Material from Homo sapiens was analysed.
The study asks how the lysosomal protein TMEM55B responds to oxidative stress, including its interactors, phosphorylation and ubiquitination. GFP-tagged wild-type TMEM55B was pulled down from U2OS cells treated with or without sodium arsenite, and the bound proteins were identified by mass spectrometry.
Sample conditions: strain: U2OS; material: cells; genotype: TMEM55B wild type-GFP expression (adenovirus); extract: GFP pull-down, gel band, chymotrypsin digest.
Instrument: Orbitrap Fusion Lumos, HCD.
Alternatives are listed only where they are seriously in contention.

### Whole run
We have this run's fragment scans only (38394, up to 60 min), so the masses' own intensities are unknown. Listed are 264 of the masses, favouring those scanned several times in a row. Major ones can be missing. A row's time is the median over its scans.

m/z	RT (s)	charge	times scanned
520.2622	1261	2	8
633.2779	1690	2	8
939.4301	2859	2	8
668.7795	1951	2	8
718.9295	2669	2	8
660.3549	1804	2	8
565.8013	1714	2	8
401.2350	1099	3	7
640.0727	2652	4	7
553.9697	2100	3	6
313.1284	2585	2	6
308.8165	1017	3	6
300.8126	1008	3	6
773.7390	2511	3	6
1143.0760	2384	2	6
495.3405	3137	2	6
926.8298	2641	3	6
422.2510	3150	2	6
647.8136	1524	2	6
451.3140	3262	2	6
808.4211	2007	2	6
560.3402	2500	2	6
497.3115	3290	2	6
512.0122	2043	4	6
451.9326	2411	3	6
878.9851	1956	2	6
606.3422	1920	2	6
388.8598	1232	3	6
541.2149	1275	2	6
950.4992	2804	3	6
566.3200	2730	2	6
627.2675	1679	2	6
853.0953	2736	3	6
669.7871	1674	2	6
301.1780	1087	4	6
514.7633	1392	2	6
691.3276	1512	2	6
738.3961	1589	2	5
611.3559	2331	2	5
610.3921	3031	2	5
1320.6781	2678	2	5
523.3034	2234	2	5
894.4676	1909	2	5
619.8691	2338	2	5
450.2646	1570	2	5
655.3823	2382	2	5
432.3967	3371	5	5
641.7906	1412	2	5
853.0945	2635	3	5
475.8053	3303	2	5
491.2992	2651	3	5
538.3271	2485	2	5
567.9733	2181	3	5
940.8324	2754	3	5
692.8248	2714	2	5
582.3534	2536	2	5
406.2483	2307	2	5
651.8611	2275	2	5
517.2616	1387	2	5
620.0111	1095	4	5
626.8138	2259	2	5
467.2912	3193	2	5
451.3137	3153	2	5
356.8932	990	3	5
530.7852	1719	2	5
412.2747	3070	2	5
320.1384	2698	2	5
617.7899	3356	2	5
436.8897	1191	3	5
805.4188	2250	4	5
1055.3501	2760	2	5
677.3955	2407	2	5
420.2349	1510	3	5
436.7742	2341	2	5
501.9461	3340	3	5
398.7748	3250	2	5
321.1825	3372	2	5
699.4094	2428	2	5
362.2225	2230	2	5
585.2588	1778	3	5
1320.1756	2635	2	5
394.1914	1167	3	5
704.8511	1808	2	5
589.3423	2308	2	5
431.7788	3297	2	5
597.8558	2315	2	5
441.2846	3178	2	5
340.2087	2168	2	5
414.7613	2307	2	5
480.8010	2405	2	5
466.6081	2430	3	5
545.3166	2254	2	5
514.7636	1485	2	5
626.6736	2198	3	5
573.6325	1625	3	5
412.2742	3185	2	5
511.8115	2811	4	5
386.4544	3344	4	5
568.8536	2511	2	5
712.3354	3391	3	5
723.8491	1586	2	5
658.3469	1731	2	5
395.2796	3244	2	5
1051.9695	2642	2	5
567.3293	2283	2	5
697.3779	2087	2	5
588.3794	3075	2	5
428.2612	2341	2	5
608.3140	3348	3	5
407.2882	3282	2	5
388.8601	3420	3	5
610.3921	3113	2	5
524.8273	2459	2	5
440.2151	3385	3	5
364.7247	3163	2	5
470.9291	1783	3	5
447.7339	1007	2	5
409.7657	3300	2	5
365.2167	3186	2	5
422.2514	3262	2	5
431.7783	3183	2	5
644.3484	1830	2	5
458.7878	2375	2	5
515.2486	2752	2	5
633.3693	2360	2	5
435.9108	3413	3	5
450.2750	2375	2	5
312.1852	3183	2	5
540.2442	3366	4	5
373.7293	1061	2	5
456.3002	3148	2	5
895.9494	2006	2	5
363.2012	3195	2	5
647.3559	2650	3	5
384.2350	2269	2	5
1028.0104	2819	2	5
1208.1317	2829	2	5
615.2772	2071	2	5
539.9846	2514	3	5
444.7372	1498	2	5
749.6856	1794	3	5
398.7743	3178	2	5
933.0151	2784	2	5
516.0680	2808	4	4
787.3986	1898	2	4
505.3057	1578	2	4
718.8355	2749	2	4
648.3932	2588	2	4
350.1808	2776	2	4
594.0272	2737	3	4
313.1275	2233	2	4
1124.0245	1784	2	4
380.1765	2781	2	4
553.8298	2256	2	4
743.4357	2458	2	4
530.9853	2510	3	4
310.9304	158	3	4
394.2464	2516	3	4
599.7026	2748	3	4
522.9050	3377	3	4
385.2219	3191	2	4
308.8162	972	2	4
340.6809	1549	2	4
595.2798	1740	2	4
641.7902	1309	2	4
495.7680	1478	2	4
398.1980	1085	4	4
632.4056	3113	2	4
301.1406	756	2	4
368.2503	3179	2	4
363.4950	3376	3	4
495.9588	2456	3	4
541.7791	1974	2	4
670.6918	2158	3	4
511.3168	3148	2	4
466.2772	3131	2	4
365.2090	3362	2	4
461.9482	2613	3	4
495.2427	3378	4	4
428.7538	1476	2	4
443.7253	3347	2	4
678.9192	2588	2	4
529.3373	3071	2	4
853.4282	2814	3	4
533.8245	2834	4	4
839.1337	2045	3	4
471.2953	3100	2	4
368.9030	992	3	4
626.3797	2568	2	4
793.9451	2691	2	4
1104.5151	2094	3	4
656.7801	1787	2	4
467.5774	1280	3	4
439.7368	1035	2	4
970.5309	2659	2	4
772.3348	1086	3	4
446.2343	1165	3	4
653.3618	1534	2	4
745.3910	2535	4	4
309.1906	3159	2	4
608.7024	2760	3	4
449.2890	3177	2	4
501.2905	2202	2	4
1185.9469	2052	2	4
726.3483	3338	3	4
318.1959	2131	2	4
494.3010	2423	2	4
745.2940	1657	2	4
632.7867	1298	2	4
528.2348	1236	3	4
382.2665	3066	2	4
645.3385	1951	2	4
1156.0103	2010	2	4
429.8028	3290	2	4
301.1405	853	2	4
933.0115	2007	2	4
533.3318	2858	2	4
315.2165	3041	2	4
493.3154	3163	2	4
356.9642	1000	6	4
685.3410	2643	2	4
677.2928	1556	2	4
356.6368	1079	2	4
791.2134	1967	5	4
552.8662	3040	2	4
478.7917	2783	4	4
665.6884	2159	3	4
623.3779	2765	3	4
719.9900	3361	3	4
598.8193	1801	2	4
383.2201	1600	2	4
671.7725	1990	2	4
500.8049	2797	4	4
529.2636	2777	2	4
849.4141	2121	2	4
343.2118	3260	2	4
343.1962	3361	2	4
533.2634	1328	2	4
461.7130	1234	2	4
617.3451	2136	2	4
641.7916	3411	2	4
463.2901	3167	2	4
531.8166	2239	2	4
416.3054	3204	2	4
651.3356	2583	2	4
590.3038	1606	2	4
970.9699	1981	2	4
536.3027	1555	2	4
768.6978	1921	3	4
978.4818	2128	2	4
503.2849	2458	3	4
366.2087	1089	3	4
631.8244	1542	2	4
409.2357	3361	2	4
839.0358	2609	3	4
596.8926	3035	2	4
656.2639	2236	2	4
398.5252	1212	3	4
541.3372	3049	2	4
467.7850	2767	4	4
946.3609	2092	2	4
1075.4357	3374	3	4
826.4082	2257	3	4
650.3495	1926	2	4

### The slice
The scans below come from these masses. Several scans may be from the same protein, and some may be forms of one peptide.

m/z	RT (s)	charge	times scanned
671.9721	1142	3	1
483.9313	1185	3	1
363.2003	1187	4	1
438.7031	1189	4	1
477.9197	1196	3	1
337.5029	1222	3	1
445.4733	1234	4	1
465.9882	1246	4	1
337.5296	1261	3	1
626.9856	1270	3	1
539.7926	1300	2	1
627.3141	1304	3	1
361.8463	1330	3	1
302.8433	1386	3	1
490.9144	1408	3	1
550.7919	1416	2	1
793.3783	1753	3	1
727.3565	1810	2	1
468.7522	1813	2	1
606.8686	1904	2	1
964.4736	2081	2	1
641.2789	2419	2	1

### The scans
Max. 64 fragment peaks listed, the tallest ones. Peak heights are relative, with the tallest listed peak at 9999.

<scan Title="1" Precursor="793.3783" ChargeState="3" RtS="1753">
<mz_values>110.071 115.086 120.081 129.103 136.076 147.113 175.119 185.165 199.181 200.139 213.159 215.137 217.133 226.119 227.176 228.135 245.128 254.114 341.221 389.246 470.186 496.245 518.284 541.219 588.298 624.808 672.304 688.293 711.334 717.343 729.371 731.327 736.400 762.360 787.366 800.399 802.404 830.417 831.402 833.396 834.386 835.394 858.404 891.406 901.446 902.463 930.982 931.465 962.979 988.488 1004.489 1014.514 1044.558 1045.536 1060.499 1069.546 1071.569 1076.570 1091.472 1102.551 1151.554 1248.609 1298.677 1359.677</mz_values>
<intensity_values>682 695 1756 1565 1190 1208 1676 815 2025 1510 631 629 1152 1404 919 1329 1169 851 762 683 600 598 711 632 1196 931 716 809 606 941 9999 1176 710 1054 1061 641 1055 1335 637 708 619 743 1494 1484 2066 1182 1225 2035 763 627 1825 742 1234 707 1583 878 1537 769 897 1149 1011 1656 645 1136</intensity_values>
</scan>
Interpretation: FPQDEAVAPSSPFLEEDEGGKK as its M+1 isotope (confidence 0.99)
Ion assignments: 1004.489 is y9; 120.081 is immonium F; 1248.609 is y11; 129.103 is y1-H2O; 858.404 is b8; 891.406 is y8; 147.113 is y1; 731.327 is int. PFLEED; 245.128 is b2; 217.133 is a2; 787.366 is b7; 762.360 is y7; 1151.554 is y10; 624.808 is y11 2+; 688.293 is b6; 518.284 is y5; 389.246 is y4; 470.186 is int. PQDE

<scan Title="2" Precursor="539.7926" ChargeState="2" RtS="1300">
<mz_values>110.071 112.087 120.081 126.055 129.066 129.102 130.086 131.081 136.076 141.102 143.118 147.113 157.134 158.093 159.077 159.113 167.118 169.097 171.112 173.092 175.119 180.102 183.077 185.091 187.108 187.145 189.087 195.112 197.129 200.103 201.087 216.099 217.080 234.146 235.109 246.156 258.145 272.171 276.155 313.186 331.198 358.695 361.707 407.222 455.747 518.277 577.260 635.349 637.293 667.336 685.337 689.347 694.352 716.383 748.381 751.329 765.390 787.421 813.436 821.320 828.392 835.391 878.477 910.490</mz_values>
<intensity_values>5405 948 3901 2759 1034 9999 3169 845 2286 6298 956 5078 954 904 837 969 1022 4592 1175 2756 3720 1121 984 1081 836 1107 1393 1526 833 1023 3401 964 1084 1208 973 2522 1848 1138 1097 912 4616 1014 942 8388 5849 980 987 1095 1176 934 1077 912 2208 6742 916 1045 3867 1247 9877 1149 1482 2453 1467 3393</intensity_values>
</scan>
Interpretation: PAPPPTIEEK (confidence 0.85)
Ion assignments: 129.102 is y1-H2O; 813.436 is y7; 407.222 is y7 2+; 716.383 is y6; 141.102 is a2; 455.747 is y8 2+; 147.113 is y1; 169.097 is b2; 910.490 is y8; 130.086 is y1-NH3; 258.145 is y2-H2O; 276.155 is y2; 358.695 is y6 2+; 518.277 is y4

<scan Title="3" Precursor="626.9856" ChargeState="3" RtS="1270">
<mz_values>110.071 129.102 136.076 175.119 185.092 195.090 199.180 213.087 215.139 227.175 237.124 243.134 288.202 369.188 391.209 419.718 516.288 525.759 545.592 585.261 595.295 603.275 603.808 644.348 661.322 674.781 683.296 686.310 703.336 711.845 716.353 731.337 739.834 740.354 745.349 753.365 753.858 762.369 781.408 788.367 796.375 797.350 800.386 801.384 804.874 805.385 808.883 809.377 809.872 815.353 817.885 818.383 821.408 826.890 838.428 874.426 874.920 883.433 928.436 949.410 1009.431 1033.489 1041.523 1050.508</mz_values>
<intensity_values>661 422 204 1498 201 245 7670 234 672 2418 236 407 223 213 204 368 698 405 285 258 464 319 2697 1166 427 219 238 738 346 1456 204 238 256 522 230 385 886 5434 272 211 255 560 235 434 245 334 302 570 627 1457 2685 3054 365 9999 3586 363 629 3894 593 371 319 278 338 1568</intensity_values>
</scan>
Interpretation: LLETTDRPDGHQNNLR (confidence 0.99)
Ion assignments: 826.890 is y14 2+; 199.180 is a2; 762.369 is y13 2+; 883.433 is y15 2+; 838.428 is y7; 818.383 is y14-NH3 2+; 603.808 is y10 2+; 817.885 is y14-H2O 2+; 227.175 is b2; 1050.508 is y9; 175.119 is y1; 711.845 is y12 2+; 644.348 is y5; 753.858 is y13-NH3 2+; 516.288 is y4; 215.139 is int. LE-CO; 110.071 is immonium H; 874.920 is y15-NH3 2+; 595.295 is y10-NH3 2+; 661.322 is y11 2+; 243.134 is int. LE; 525.759 is y9 2+; 753.365 is y13-H2O 2+; 419.718 is y7 2+; 821.408 is y7-NH3; 874.426 is y15-H2O 2+; 703.336 is y12-NH3 2+; 1041.523 is b9; 1033.489 is y9-NH3; 781.408 is y6; 796.375 is b14 2+; 195.090 is int. GH; 213.087 is int. PD; 288.202 is y2; 369.188 is int. DRP; 391.209 is y6 2+; 185.092 is int. PD-CO

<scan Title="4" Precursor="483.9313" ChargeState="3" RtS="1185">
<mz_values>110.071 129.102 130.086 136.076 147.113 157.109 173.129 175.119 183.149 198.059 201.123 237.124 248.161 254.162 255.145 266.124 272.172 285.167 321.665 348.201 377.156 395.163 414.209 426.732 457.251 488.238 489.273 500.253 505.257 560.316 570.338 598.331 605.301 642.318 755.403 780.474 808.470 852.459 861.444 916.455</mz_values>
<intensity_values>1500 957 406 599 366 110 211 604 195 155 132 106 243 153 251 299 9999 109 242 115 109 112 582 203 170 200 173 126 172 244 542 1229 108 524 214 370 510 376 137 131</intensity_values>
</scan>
Interpretation: RQEALPLHQETK (confidence 0.99)
Ion assignments: 110.071 is immonium H; 598.331 is b5; 129.102 is y1-H2O; 414.209 is b3; 570.338 is a5; 642.318 is y5; 808.470 is b7; 130.086 is y1-NH3; 852.459 is y7; 780.474 is a7; 147.113 is y1; 248.161 is y2; 321.665 is y5 2+; 755.403 is y6; 426.732 is y7 2+; 488.238 is y4-NH3; 505.257 is y4; 348.201 is int. PLH; 285.167 is b2; 605.301 is int. PLHQE

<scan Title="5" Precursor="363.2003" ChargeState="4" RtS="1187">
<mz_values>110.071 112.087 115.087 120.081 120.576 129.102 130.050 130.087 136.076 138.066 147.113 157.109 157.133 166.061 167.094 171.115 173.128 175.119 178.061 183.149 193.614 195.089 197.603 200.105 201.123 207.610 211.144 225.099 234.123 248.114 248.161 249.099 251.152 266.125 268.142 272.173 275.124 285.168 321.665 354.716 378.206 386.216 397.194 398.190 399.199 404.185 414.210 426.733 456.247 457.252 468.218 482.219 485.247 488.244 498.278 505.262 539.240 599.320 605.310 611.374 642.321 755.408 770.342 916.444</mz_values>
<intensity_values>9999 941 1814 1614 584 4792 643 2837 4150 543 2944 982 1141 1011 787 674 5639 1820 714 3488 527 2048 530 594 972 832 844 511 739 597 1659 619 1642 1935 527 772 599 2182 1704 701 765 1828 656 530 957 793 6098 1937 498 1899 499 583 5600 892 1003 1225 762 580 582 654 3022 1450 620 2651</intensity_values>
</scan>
Same neutral mass as scan 4, in a different charge state and at about the same time. Shared peaks include that scan's b3, y1, y2, y4, y5, y5 2+, y6 and y7 2+.
Interpretation: RQEALPLHQETK (confidence 0.99)
Ion assignments: 110.071 is immonium H; 414.210 is b3; 485.247 is b4; 129.102 is y1-H2O; 183.149 is int. LP-CO; 642.321 is y5; 147.113 is y1; 130.087 is y1-NH3; 285.168 is b2; 426.733 is y7 2+; 266.125 is int. HQ; 457.252 is a4; 386.216 is a3; 321.665 is y5 2+; 248.161 is y2; 251.152 is int. LH; 755.408 is y6; 505.262 is y4; 112.087 is immonium R-NH3; 211.144 is int. LP; 207.610 is b3 2+; 378.206 is y6 2+; 234.123 is b4-H2O 2+; 605.310 is int. PLHQE; 268.142 is b2-NH3; 468.218 is b4-NH3

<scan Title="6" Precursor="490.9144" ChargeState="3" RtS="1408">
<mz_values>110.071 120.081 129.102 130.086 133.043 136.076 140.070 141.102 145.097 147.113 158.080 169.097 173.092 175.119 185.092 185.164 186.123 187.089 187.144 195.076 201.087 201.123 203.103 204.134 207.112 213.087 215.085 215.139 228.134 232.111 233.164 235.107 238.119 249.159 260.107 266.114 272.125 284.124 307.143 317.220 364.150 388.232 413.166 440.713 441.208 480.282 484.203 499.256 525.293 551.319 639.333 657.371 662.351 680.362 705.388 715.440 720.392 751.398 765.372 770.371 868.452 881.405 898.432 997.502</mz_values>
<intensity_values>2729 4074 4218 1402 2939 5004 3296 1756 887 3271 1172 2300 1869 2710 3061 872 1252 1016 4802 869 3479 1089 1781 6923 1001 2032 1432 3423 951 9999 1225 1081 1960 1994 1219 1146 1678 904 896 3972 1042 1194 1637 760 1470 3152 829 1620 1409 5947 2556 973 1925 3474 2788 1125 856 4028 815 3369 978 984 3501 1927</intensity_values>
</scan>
Interpretation: C(cam)VTLVQMNHAAAR (confidence 0.99)
Ion assignments: 232.111 is a2; 898.432 is y8; 770.371 is y7; 133.043 is a1; 110.071 is immonium H; 175.119 is y1; 639.333 is y6; 997.502 is y9; 499.256 is y9 2+; 441.208 is y8-NH3 2+; 525.293 is y5; 260.107 is b2; 388.232 is y4; 881.405 is y8-NH3
Probable co-eluting peptide: ETAEAYLGK, charge 2, m/z 491.25; its peaks: 147.113 is y1; 204.134 is y2; 317.220 is y3; 480.282 is y4; 551.319 is y5; 680.362 is y6; 751.398 is y7

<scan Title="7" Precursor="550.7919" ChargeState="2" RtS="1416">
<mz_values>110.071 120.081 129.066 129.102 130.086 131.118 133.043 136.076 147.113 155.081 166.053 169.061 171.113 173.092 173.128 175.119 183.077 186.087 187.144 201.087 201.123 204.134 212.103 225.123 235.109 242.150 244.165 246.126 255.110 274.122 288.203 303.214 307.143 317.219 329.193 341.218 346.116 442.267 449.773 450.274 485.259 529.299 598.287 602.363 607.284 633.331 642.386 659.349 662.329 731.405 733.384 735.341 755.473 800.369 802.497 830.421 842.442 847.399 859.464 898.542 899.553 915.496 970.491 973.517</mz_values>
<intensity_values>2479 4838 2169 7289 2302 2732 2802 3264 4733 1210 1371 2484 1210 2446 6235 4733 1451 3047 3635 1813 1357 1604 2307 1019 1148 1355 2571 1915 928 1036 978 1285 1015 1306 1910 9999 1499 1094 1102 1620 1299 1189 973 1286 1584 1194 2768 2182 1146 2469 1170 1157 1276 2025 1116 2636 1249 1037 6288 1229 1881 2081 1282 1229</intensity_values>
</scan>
Interpretation: GQC(cam)ILSTPPK (confidence 0.99)
Ion assignments: 341.218 is y3; 129.102 is y1-H2O; 147.113 is y1; 186.087 is b2; 133.043 is immonium C(cam); 642.386 is y6; 244.165 is y2; 169.061 is b2-NH3; 130.086 is y1-NH3; 915.496 is y8; 346.116 is b3; 755.473 is y7; 529.299 is y5; 442.267 is y4

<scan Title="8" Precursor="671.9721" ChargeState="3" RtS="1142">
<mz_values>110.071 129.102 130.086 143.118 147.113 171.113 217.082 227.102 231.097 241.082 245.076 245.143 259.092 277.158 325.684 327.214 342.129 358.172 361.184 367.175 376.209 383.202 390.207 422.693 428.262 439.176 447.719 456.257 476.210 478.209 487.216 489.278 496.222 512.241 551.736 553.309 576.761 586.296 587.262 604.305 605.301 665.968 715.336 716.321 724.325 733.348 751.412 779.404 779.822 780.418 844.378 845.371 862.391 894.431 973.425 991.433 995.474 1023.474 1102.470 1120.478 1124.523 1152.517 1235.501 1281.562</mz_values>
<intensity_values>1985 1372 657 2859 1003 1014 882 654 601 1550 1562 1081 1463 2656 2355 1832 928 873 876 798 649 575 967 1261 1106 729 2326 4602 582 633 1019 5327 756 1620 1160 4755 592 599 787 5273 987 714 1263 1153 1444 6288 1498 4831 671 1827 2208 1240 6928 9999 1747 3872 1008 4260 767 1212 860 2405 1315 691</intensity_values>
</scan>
Interpretation: AVREPPEDEEEEDGREK (confidence 0.99)
Ion assignments: 894.431 is b8; 862.391 is y7; 733.348 is y6; 489.278 is y4; 604.305 is y5; 779.404 is b7; 553.309 is b5; 456.257 is b4; 1023.474 is b9; 991.433 is y8; 143.118 is a2; 277.158 is b5 2+; 1152.517 is b10; 325.684 is b6 2+; 447.719 is b8 2+; 844.378 is y7-H2O; 327.214 is b3; 973.425 is y8-H2O; 512.241 is b9 2+; 245.076 is int. ED; 241.082 is int. EE-H2O; 751.412 is a7; 259.092 is int. EE; 129.102 is y1-H2O; 1235.501 is y10; 715.336 is y6-H2O; 422.693 is y7-H2O 2+; 845.371 is y7-NH3; 1120.478 is y9; 551.736 is y9-H2O 2+; 716.321 is y6-NH3; 428.262 is a4; 245.143 is y4 2+; 487.216 is y8-H2O 2+; 171.113 is b2; 995.474 is a9; 147.113 is y1; 390.207 is b7 2+; 342.129 is int. PED; 217.082 is int. ED-CO; 358.172 is y6-H2O 2+; 1124.523 is a10; 367.175 is y6 2+; 1102.470 is y9-H2O; 496.222 is y8 2+; 665.968 is precursor-H2O 3+; 1281.562 is b11; 779.822 is y13 2+; 130.086 is y1-NH3; 227.102 is int. EP; 231.097 is int. EE-CO; 586.296 is y5-H2O; 576.761 is b10 2+; 383.202 is int. REP

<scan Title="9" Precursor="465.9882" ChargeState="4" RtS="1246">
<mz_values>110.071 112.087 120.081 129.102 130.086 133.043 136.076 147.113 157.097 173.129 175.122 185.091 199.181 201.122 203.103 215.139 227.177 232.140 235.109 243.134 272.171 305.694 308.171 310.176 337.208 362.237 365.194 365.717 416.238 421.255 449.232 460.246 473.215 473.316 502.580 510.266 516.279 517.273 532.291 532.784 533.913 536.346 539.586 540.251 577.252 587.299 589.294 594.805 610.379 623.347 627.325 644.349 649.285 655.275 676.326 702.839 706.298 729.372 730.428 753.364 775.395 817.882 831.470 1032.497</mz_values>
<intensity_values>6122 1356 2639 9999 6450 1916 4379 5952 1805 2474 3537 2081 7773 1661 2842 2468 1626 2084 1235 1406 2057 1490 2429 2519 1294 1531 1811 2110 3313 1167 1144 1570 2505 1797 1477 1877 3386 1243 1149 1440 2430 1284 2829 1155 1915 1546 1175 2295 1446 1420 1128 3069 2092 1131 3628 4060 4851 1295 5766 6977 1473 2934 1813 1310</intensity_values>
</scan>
Relative to scan 3, this peptide measures about 18.01 Da lighter. Recurring here: scan 3's b2, y1 and y5. Moved by the same mass, divided by the ion's charge: that scan's y9 to 1032.497, y10 2+ to 594.805, y12 2+ to 702.839, y13 2+ to 753.364, y14 2+ to 817.882.
Interpretation: LLETTDRPD(-h2o)GHQNNLR (confidence 0.80)
Ion assignments: 199.181 is a2; 753.364 is y13 2+; 110.071 is immonium H; 702.839 is y12 2+; 175.122 is y1; 644.349 is y5; 817.882 is y14 2+; 594.805 is y10 2+; 227.177 is b2; 502.580 is y13 3+; 112.087 is immonium R-NH3; 1032.497 is y9; 627.325 is y5-NH3

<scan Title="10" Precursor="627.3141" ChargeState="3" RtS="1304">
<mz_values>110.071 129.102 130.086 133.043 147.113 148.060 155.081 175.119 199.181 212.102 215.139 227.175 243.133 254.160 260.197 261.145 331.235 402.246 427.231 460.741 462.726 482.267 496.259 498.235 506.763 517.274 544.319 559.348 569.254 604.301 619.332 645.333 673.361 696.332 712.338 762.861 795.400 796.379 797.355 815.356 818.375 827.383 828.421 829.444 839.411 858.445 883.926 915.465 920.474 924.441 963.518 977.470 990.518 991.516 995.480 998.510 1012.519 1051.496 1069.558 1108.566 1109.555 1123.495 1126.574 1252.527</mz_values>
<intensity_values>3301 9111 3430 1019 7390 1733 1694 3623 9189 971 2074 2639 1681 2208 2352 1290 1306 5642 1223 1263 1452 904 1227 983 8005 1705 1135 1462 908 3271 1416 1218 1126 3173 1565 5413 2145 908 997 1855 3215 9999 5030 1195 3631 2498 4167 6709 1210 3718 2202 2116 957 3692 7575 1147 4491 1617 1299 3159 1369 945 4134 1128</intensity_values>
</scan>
Relative to scan 3, the neutral mass is about 0.99 Da heavier. Recurring here: that scan's b2 and y1. Moved by the same mass, divided by the ion's charge: that scan's y4 to 517.274, y5 to 645.333, y7 to 839.411, y9 to 1051.496, y10 2+ to 604.301.
Interpretation: LLETTDRPDGHQN(deam)NLR (confidence 0.98)
Ion assignments: 827.383 is y14 2+; 199.181 is a2; 402.246 is y3; 762.861 is y13 2+; 883.926 is y15 2+; 839.411 is y7; 175.119 is y1; 110.071 is immonium H; 604.301 is y10 2+; 818.375 is y14-H2O 2+; 227.175 is b2; 517.274 is y4; 1051.496 is y9; 712.338 is y12 2+; 645.333 is y5; 829.444 is b7

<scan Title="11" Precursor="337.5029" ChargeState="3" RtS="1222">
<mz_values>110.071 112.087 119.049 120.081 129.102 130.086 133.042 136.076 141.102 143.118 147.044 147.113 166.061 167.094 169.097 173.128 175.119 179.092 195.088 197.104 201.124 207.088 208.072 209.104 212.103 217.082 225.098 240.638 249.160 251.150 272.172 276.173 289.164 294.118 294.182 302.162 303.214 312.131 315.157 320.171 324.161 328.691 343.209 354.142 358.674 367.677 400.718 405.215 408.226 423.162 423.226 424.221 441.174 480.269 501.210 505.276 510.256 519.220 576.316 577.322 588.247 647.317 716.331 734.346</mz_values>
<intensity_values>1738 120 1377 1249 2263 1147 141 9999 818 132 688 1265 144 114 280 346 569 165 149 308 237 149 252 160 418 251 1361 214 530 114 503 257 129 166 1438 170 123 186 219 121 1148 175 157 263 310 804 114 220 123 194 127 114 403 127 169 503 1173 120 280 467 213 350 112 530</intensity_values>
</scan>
Interpretation: YLSHSEFK (confidence 0.99)
Ion assignments: 136.076 is immonium Y; 129.102 is y1-H2O; 110.071 is immonium H; 294.182 is y2; 225.098 is int. SH; 147.113 is y1; 120.081 is immonium F; 510.256 is y4; 324.161 is y5 2+; 130.086 is y1-NH3; 367.677 is y6 2+; 249.160 is a2; 734.346 is y6; 441.174 is int. SHSE; 647.317 is y5; 173.128 is int. LS-CO; 358.674 is y6-H2O 2+; 197.104 is int. SH-CO; 354.142 is int. HSE; 276.173 is y2-H2O; 217.082 is int. SE; 201.124 is int. LS; 405.215 is y3-H2O; 315.157 is y5-H2O 2+; 312.131 is int. SHS; 501.210 is int. HSEF; 294.118 is int. SHS-H2O; 207.088 is int. SH-H2O; 423.226 is y3; 424.221 is y7 2+; 716.331 is y6-H2O

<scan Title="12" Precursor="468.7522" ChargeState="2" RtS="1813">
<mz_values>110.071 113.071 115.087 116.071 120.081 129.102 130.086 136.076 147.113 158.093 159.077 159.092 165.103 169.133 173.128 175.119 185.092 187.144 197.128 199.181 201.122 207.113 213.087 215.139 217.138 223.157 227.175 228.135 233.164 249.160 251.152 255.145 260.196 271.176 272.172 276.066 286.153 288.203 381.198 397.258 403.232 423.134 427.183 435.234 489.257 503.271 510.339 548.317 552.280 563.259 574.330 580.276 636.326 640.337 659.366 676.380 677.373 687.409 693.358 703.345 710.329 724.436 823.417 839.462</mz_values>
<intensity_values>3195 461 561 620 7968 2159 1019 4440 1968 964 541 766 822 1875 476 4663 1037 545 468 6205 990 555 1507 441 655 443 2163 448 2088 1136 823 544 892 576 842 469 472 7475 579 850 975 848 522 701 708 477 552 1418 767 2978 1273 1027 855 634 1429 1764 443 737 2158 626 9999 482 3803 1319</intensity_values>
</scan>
Interpretation: ILFC(cam)DLR (confidence 0.99)
Ion assignments: 710.329 is y5; 120.081 is immonium F; 288.203 is y2; 199.181 is a2; 175.119 is y1; 823.417 is y6; 563.259 is y4; 227.175 is b2; 403.232 is y3; 158.093 is y1-NH3; 423.134 is int. FC(cam)D; 271.176 is y2-NH3; 276.066 is int. C(cam)D

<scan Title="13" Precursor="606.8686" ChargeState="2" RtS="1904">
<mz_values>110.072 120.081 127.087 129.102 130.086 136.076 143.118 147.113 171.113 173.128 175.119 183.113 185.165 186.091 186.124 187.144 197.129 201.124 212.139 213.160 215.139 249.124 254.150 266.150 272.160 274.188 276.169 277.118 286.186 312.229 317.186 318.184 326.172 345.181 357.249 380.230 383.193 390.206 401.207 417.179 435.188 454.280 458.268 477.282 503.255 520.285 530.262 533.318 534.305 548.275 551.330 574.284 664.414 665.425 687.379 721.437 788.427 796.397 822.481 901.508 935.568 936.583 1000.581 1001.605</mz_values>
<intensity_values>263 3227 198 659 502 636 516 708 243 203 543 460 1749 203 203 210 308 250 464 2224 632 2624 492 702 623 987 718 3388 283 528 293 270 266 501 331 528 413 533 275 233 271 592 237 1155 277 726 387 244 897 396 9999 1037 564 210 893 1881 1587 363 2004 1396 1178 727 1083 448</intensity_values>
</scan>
Interpretation: VLVLTGLQDVR (confidence 0.99)
Ion assignments: 213.160 is b2; 185.165 is a2; 788.427 is y7; 901.508 is y8; 1000.581 is y9; 274.188 is y2; 687.379 is y6; 175.119 is y1; 312.229 is b3

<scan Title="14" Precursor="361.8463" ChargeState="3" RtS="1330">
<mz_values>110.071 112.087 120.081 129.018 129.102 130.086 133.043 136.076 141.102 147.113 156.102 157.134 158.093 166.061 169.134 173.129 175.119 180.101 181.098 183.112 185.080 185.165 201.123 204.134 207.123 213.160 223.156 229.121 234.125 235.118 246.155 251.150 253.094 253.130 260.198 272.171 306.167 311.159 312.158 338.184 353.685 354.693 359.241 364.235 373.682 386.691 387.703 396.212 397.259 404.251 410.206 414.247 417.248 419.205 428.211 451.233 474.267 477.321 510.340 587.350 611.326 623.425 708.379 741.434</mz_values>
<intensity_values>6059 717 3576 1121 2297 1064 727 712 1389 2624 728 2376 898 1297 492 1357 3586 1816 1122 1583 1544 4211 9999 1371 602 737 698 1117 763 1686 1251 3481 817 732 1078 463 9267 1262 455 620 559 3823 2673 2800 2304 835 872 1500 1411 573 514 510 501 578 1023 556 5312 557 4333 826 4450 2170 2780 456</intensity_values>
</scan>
Interpretation: DLM(ox)PHDLAR (confidence 0.99)
Ion assignments: 201.123 is a2; 306.167 is y5 2+; 110.071 is immonium H; 474.267 is y4; 611.326 is y5; 354.693 is y6 2+; 175.119 is y1; 708.379 is y6; 359.241 is y3; 235.118 is int. PH; 396.212 is y7-CH4SO 2+; 246.155 is y2; 229.121 is b2; 428.211 is y7 2+; 158.093 is y1-NH3; 253.094 is int. HD; 112.087 is immonium R-NH3; 207.123 is int. PH-CO; 419.205 is y7-H2O 2+; 312.158 is b3-CH4SO

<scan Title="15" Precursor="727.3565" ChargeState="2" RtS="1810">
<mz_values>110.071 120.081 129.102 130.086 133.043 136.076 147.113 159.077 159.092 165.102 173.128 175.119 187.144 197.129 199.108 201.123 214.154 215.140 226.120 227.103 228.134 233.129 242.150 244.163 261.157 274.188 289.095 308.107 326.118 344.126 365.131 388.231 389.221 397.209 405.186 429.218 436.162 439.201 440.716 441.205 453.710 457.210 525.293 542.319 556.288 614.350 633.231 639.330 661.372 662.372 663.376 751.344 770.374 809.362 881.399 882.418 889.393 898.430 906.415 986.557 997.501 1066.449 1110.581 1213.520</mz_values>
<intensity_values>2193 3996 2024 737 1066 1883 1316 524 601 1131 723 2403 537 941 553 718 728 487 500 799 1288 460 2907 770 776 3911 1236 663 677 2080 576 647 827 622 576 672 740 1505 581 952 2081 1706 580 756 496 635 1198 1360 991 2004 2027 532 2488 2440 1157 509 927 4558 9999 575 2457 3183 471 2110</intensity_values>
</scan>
Relative to scan 6, the neutral mass is about 17.02 Da lighter. The peaks in common include that scan's y1, y4, y5, y6, y7, y8 and y9.
Interpretation: C(pyrocam)VTLVQMNHAAAR (confidence 0.70)
Ion assignments: 898.430 is y8; 770.374 is y7; 997.501 is y9; 175.119 is y1; 110.071 is immonium H; 344.126 is b3; 457.210 is b4; 439.201 is b4-H2O; 639.330 is y6; 881.399 is y8-NH3; 441.205 is y8-NH3 2+; 326.118 is b3-H2O; 429.218 is a4; 388.231 is y4; 525.293 is y5; 556.288 is b5; 1110.581 is y10

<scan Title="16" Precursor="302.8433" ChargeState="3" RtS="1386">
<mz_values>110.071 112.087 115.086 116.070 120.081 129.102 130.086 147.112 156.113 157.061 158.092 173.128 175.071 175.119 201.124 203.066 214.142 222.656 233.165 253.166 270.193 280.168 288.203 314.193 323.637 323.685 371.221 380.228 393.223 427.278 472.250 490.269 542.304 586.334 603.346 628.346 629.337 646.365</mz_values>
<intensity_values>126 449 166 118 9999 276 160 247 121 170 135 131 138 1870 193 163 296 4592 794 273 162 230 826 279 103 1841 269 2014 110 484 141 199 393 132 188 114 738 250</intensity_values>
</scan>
Interpretation: FLSDLRR (confidence 0.90)
Ion assignments: 120.081 is immonium F; 222.656 is y3 2+; 380.228 is y6 2+; 175.119 is y1; 323.685 is y5 2+; 233.165 is a2; 629.337 is y5-NH3; 427.278 is y3-NH3; 112.087 is immonium R-NH3; 542.304 is y4-NH3; 214.142 is y3-NH3 2+; 314.193 is y2-NH3; 371.221 is y6-H2O 2+; 646.365 is y5; 280.168 is y4 2+; 201.124 is int. LS; 203.066 is int. SD; 270.193 is int. LR; 472.250 is int. SDLR; 175.071 is int. SD-CO; 158.092 is y1-NH3; 173.128 is int. LS-CO; 628.346 is y5-H2O

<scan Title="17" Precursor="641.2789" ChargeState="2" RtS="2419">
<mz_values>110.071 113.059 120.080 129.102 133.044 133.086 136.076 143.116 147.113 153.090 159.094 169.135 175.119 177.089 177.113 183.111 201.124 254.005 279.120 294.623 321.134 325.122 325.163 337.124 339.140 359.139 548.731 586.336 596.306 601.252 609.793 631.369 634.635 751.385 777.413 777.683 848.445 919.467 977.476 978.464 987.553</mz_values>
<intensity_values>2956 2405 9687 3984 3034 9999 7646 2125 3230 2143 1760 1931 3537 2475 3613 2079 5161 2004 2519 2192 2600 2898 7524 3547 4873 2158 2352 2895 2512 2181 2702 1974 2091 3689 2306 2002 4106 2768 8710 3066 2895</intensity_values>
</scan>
Interpretation: not identified

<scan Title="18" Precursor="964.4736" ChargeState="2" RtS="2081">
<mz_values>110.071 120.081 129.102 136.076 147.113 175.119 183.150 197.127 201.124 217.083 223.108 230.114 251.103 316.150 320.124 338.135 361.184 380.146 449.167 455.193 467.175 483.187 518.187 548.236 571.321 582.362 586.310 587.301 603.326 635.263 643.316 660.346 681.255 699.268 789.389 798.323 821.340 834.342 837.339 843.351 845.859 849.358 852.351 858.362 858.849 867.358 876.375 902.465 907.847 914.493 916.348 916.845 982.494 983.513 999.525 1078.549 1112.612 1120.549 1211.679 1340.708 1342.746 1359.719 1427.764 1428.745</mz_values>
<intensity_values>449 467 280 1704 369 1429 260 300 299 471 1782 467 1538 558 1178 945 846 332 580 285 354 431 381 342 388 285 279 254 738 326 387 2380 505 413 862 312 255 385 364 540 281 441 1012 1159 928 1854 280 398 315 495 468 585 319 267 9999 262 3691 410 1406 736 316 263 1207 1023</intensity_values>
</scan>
Interpretation: SYSYSEVLPIEGPPSFR (confidence 0.99)
Ion assignments: 999.525 is y9; 1112.612 is y10; 660.346 is y6; 223.108 is a2; 136.076 is immonium Y; 251.103 is b2; 175.119 is y1; 1211.679 is y11; 1427.764 is y13; 320.124 is b3-H2O; 338.135 is b3; 789.389 is y7; 603.326 is y5; 316.150 is int. SEV; 217.083 is int. SE; 120.081 is immonium F; 483.187 is b4-H2O; 699.268 is b6-H2O; 902.465 is y8; 643.316 is y6-NH3; 467.175 is int. SYSE; 380.146 is int. YSE; 982.494 is y9-NH3; 798.323 is b7-H2O

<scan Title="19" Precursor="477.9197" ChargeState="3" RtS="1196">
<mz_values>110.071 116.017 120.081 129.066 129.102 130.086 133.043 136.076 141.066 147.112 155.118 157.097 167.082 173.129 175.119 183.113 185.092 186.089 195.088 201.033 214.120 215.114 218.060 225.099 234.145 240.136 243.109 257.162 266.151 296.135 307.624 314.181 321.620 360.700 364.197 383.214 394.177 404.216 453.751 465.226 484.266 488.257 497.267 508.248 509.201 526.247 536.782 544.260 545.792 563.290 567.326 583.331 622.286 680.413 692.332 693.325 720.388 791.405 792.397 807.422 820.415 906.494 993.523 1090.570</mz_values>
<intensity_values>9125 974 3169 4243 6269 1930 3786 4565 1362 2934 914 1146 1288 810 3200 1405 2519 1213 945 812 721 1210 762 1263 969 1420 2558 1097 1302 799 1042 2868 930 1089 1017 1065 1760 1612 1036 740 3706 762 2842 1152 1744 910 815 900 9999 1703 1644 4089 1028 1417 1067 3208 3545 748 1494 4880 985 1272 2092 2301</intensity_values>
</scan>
Interpretation: GAGGVPSVSHVTHAR (confidence 0.99)
Ion assignments: 545.792 is y10 2+; 110.071 is immonium H; 129.102 is int. GV-CO; 807.422 is y7; 129.066 is b2; 583.331 is y5; 484.266 is y4; 720.388 is y6; 175.119 is y1; 497.267 is y9 2+; 243.109 is b4; 185.092 is int. PS; 1090.570 is y10; 993.523 is y9; 404.216 is y7 2+; 167.082 is int. PS-H2O; 906.494 is y8; 225.099 is b4-H2O; 186.089 is b3; 215.114 is a4; 508.248 is b7-H2O; 157.097 is int. GV; 360.700 is y6 2+; 383.214 is y3; 453.751 is y8 2+; 536.782 is y10-H2O 2+; 488.257 is y9-H2O 2+; 214.120 is int. GGV

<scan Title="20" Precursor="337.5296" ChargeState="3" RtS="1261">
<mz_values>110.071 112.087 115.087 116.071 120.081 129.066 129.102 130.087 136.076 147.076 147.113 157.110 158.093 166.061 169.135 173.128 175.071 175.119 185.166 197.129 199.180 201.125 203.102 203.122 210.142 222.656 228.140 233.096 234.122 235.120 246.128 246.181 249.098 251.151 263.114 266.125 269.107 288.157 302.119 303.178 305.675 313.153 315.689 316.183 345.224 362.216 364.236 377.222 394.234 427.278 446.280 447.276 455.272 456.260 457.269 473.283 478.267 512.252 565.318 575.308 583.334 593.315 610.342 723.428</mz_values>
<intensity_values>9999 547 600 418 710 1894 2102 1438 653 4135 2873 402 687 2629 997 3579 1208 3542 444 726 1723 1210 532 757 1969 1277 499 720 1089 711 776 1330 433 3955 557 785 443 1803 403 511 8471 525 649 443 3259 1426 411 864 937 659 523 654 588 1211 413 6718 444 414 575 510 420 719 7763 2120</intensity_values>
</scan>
Interpretation: SSLIHQGIR (confidence 0.99)
Ion assignments: 110.071 is immonium H; 305.675 is y5 2+; 610.342 is y5; 473.283 is y4; 147.076 is a2; 251.151 is int. IH; 173.128 is int. SL-CO; 175.119 is y1; 345.224 is y3; 723.428 is y6; 288.157 is b3; 362.216 is y6 2+; 456.260 is y4-NH3; 201.125 is int. SL; 175.071 is b2; 266.125 is int. HQ; 593.315 is y5-NH3; 158.093 is y1-NH3; 455.272 is y4-H2O; 112.087 is immonium R-NH3; 364.236 is int. LIH; 157.110 is y1-H2O

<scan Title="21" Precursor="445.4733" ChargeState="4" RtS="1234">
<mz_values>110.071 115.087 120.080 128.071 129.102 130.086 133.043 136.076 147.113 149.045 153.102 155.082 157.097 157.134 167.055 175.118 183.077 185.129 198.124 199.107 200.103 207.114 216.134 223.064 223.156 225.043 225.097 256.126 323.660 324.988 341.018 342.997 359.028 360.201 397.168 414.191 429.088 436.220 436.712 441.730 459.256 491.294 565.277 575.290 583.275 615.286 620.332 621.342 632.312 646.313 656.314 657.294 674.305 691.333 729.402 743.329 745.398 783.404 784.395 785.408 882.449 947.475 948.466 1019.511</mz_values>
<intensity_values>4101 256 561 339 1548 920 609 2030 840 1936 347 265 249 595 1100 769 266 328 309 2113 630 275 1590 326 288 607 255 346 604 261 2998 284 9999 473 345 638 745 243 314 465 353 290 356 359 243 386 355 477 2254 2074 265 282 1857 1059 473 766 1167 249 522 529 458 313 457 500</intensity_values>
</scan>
Interpretation: LNSHM(ox)NALHLGSQANR (confidence 0.90)
Ion assignments: 110.071 is immonium H; 632.312 is y6; 646.313 is b12 2+; 745.398 is y7; 175.118 is y1; 360.201 is y3; 441.730 is y8 2+; 882.449 is y8; 615.286 is y6-NH3; 575.290 is y5; 565.277 is b10-H2O 2+

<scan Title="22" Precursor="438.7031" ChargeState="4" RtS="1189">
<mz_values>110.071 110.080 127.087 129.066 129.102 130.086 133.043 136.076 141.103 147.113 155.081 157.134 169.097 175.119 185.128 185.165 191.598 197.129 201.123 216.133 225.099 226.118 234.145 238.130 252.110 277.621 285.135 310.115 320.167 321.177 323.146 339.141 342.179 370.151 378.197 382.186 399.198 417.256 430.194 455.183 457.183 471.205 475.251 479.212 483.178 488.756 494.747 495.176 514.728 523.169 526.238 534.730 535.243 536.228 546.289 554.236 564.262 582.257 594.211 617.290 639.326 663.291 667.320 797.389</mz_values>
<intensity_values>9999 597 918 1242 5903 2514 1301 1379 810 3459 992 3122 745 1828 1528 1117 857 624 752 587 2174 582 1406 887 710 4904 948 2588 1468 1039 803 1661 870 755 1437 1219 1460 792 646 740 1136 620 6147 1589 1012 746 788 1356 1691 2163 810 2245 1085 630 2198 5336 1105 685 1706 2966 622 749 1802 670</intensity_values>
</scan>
Interpretation: PFHGDIQC(cam)GGHAPGSSK (confidence 0.99)
Ion assignments: 110.071 is immonium H; 475.251 is y5; 129.102 is y1-H2O; 554.236 is b5; 277.621 is b5 2+; 147.113 is y1; 310.115 is int. HGD; 130.086 is y1-NH3; 534.730 is y11-NH3 2+; 546.289 is y6; 667.320 is b6; 479.212 is y10 2+; 399.198 is y9 2+; 378.197 is y4; 234.145 is y2; 133.043 is immonium C(cam); 382.186 is b3; 457.183 is int. FHGD; 321.177 is y3; 155.081 is int. PG; 285.135 is int. FH; 127.087 is int. PG-CO; 238.130 is y5 2+; 342.179 is y7 2+; 191.598 is b3 2+; 141.103 is int. AP-CO; 526.238 is a5; 323.146 is int. GGHA; 169.097 is int. AP; 252.110 is int. GGH; 797.389 is y9; 536.228 is b5-H2O; 639.326 is a6; 216.133 is y2-H2O; 226.118 is int. APG

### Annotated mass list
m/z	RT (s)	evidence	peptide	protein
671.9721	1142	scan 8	AVREPPEDEEEEDGREK	NCAPG2
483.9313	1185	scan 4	RQEALPLHQETK	KTN1
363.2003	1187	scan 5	RQEALPLHQETK	KTN1
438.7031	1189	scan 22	PFHGDIQC(cam)GGHAPGSSK	PLXNB2
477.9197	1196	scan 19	GAGGVPSVSHVTHAR	RGP1
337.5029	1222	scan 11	YLSHSEFK	GCN1
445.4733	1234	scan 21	LNSHM(ox)NALHLGSQANR	G6PD
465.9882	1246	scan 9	LLETTDRPD(-h2o)GHQNNLR (uncertain)	KPNB1, if the peptide is right
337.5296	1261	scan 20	SSLIHQGIR	CDC20
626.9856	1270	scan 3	LLETTDRPDGHQNNLR	KPNB1
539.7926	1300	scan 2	PAPPPTIEEK	-
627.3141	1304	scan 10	LLETTDRPDGHQN(deam)NLR	KPNB1
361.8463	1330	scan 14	DLM(ox)PHDLAR	HADHB
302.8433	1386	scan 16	FLSDLRR	-
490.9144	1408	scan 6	C(cam)VTLVQMNHAAAR	NCAPG2
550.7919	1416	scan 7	GQC(cam)ILSTPPK	RGP1
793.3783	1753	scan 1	FPQDEAVAPSSPFLEEDEGGKK as its M+1 isotope	RGP1
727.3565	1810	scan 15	C(pyrocam)VTLVQMNHAAAR (uncertain)	NCAPG2, if the peptide is right
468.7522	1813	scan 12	ILFC(cam)DLR	RGP1
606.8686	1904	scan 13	VLVLTGLQDVR	RGP1
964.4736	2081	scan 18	SYSYSEVLPIEGPPSFR	RGP1
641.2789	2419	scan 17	no label	-

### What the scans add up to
- Scans 1, 7, 12, 13, 18 and 19: 6 peptides of RAB6A-GEF complex partner protein 2 (RGP1, Q92546). These scans cover residues 88-104, 112-128, 158-190 and 274-288 of its 391 residues.
- Scans 6 and 8: 2 peptides of Condensin-2 complex subunit G2 (NCAPG2, Q86XI2). These scans cover residues 540-552 and 585-601 of its 1143 residues. Scan 15 may belong here too.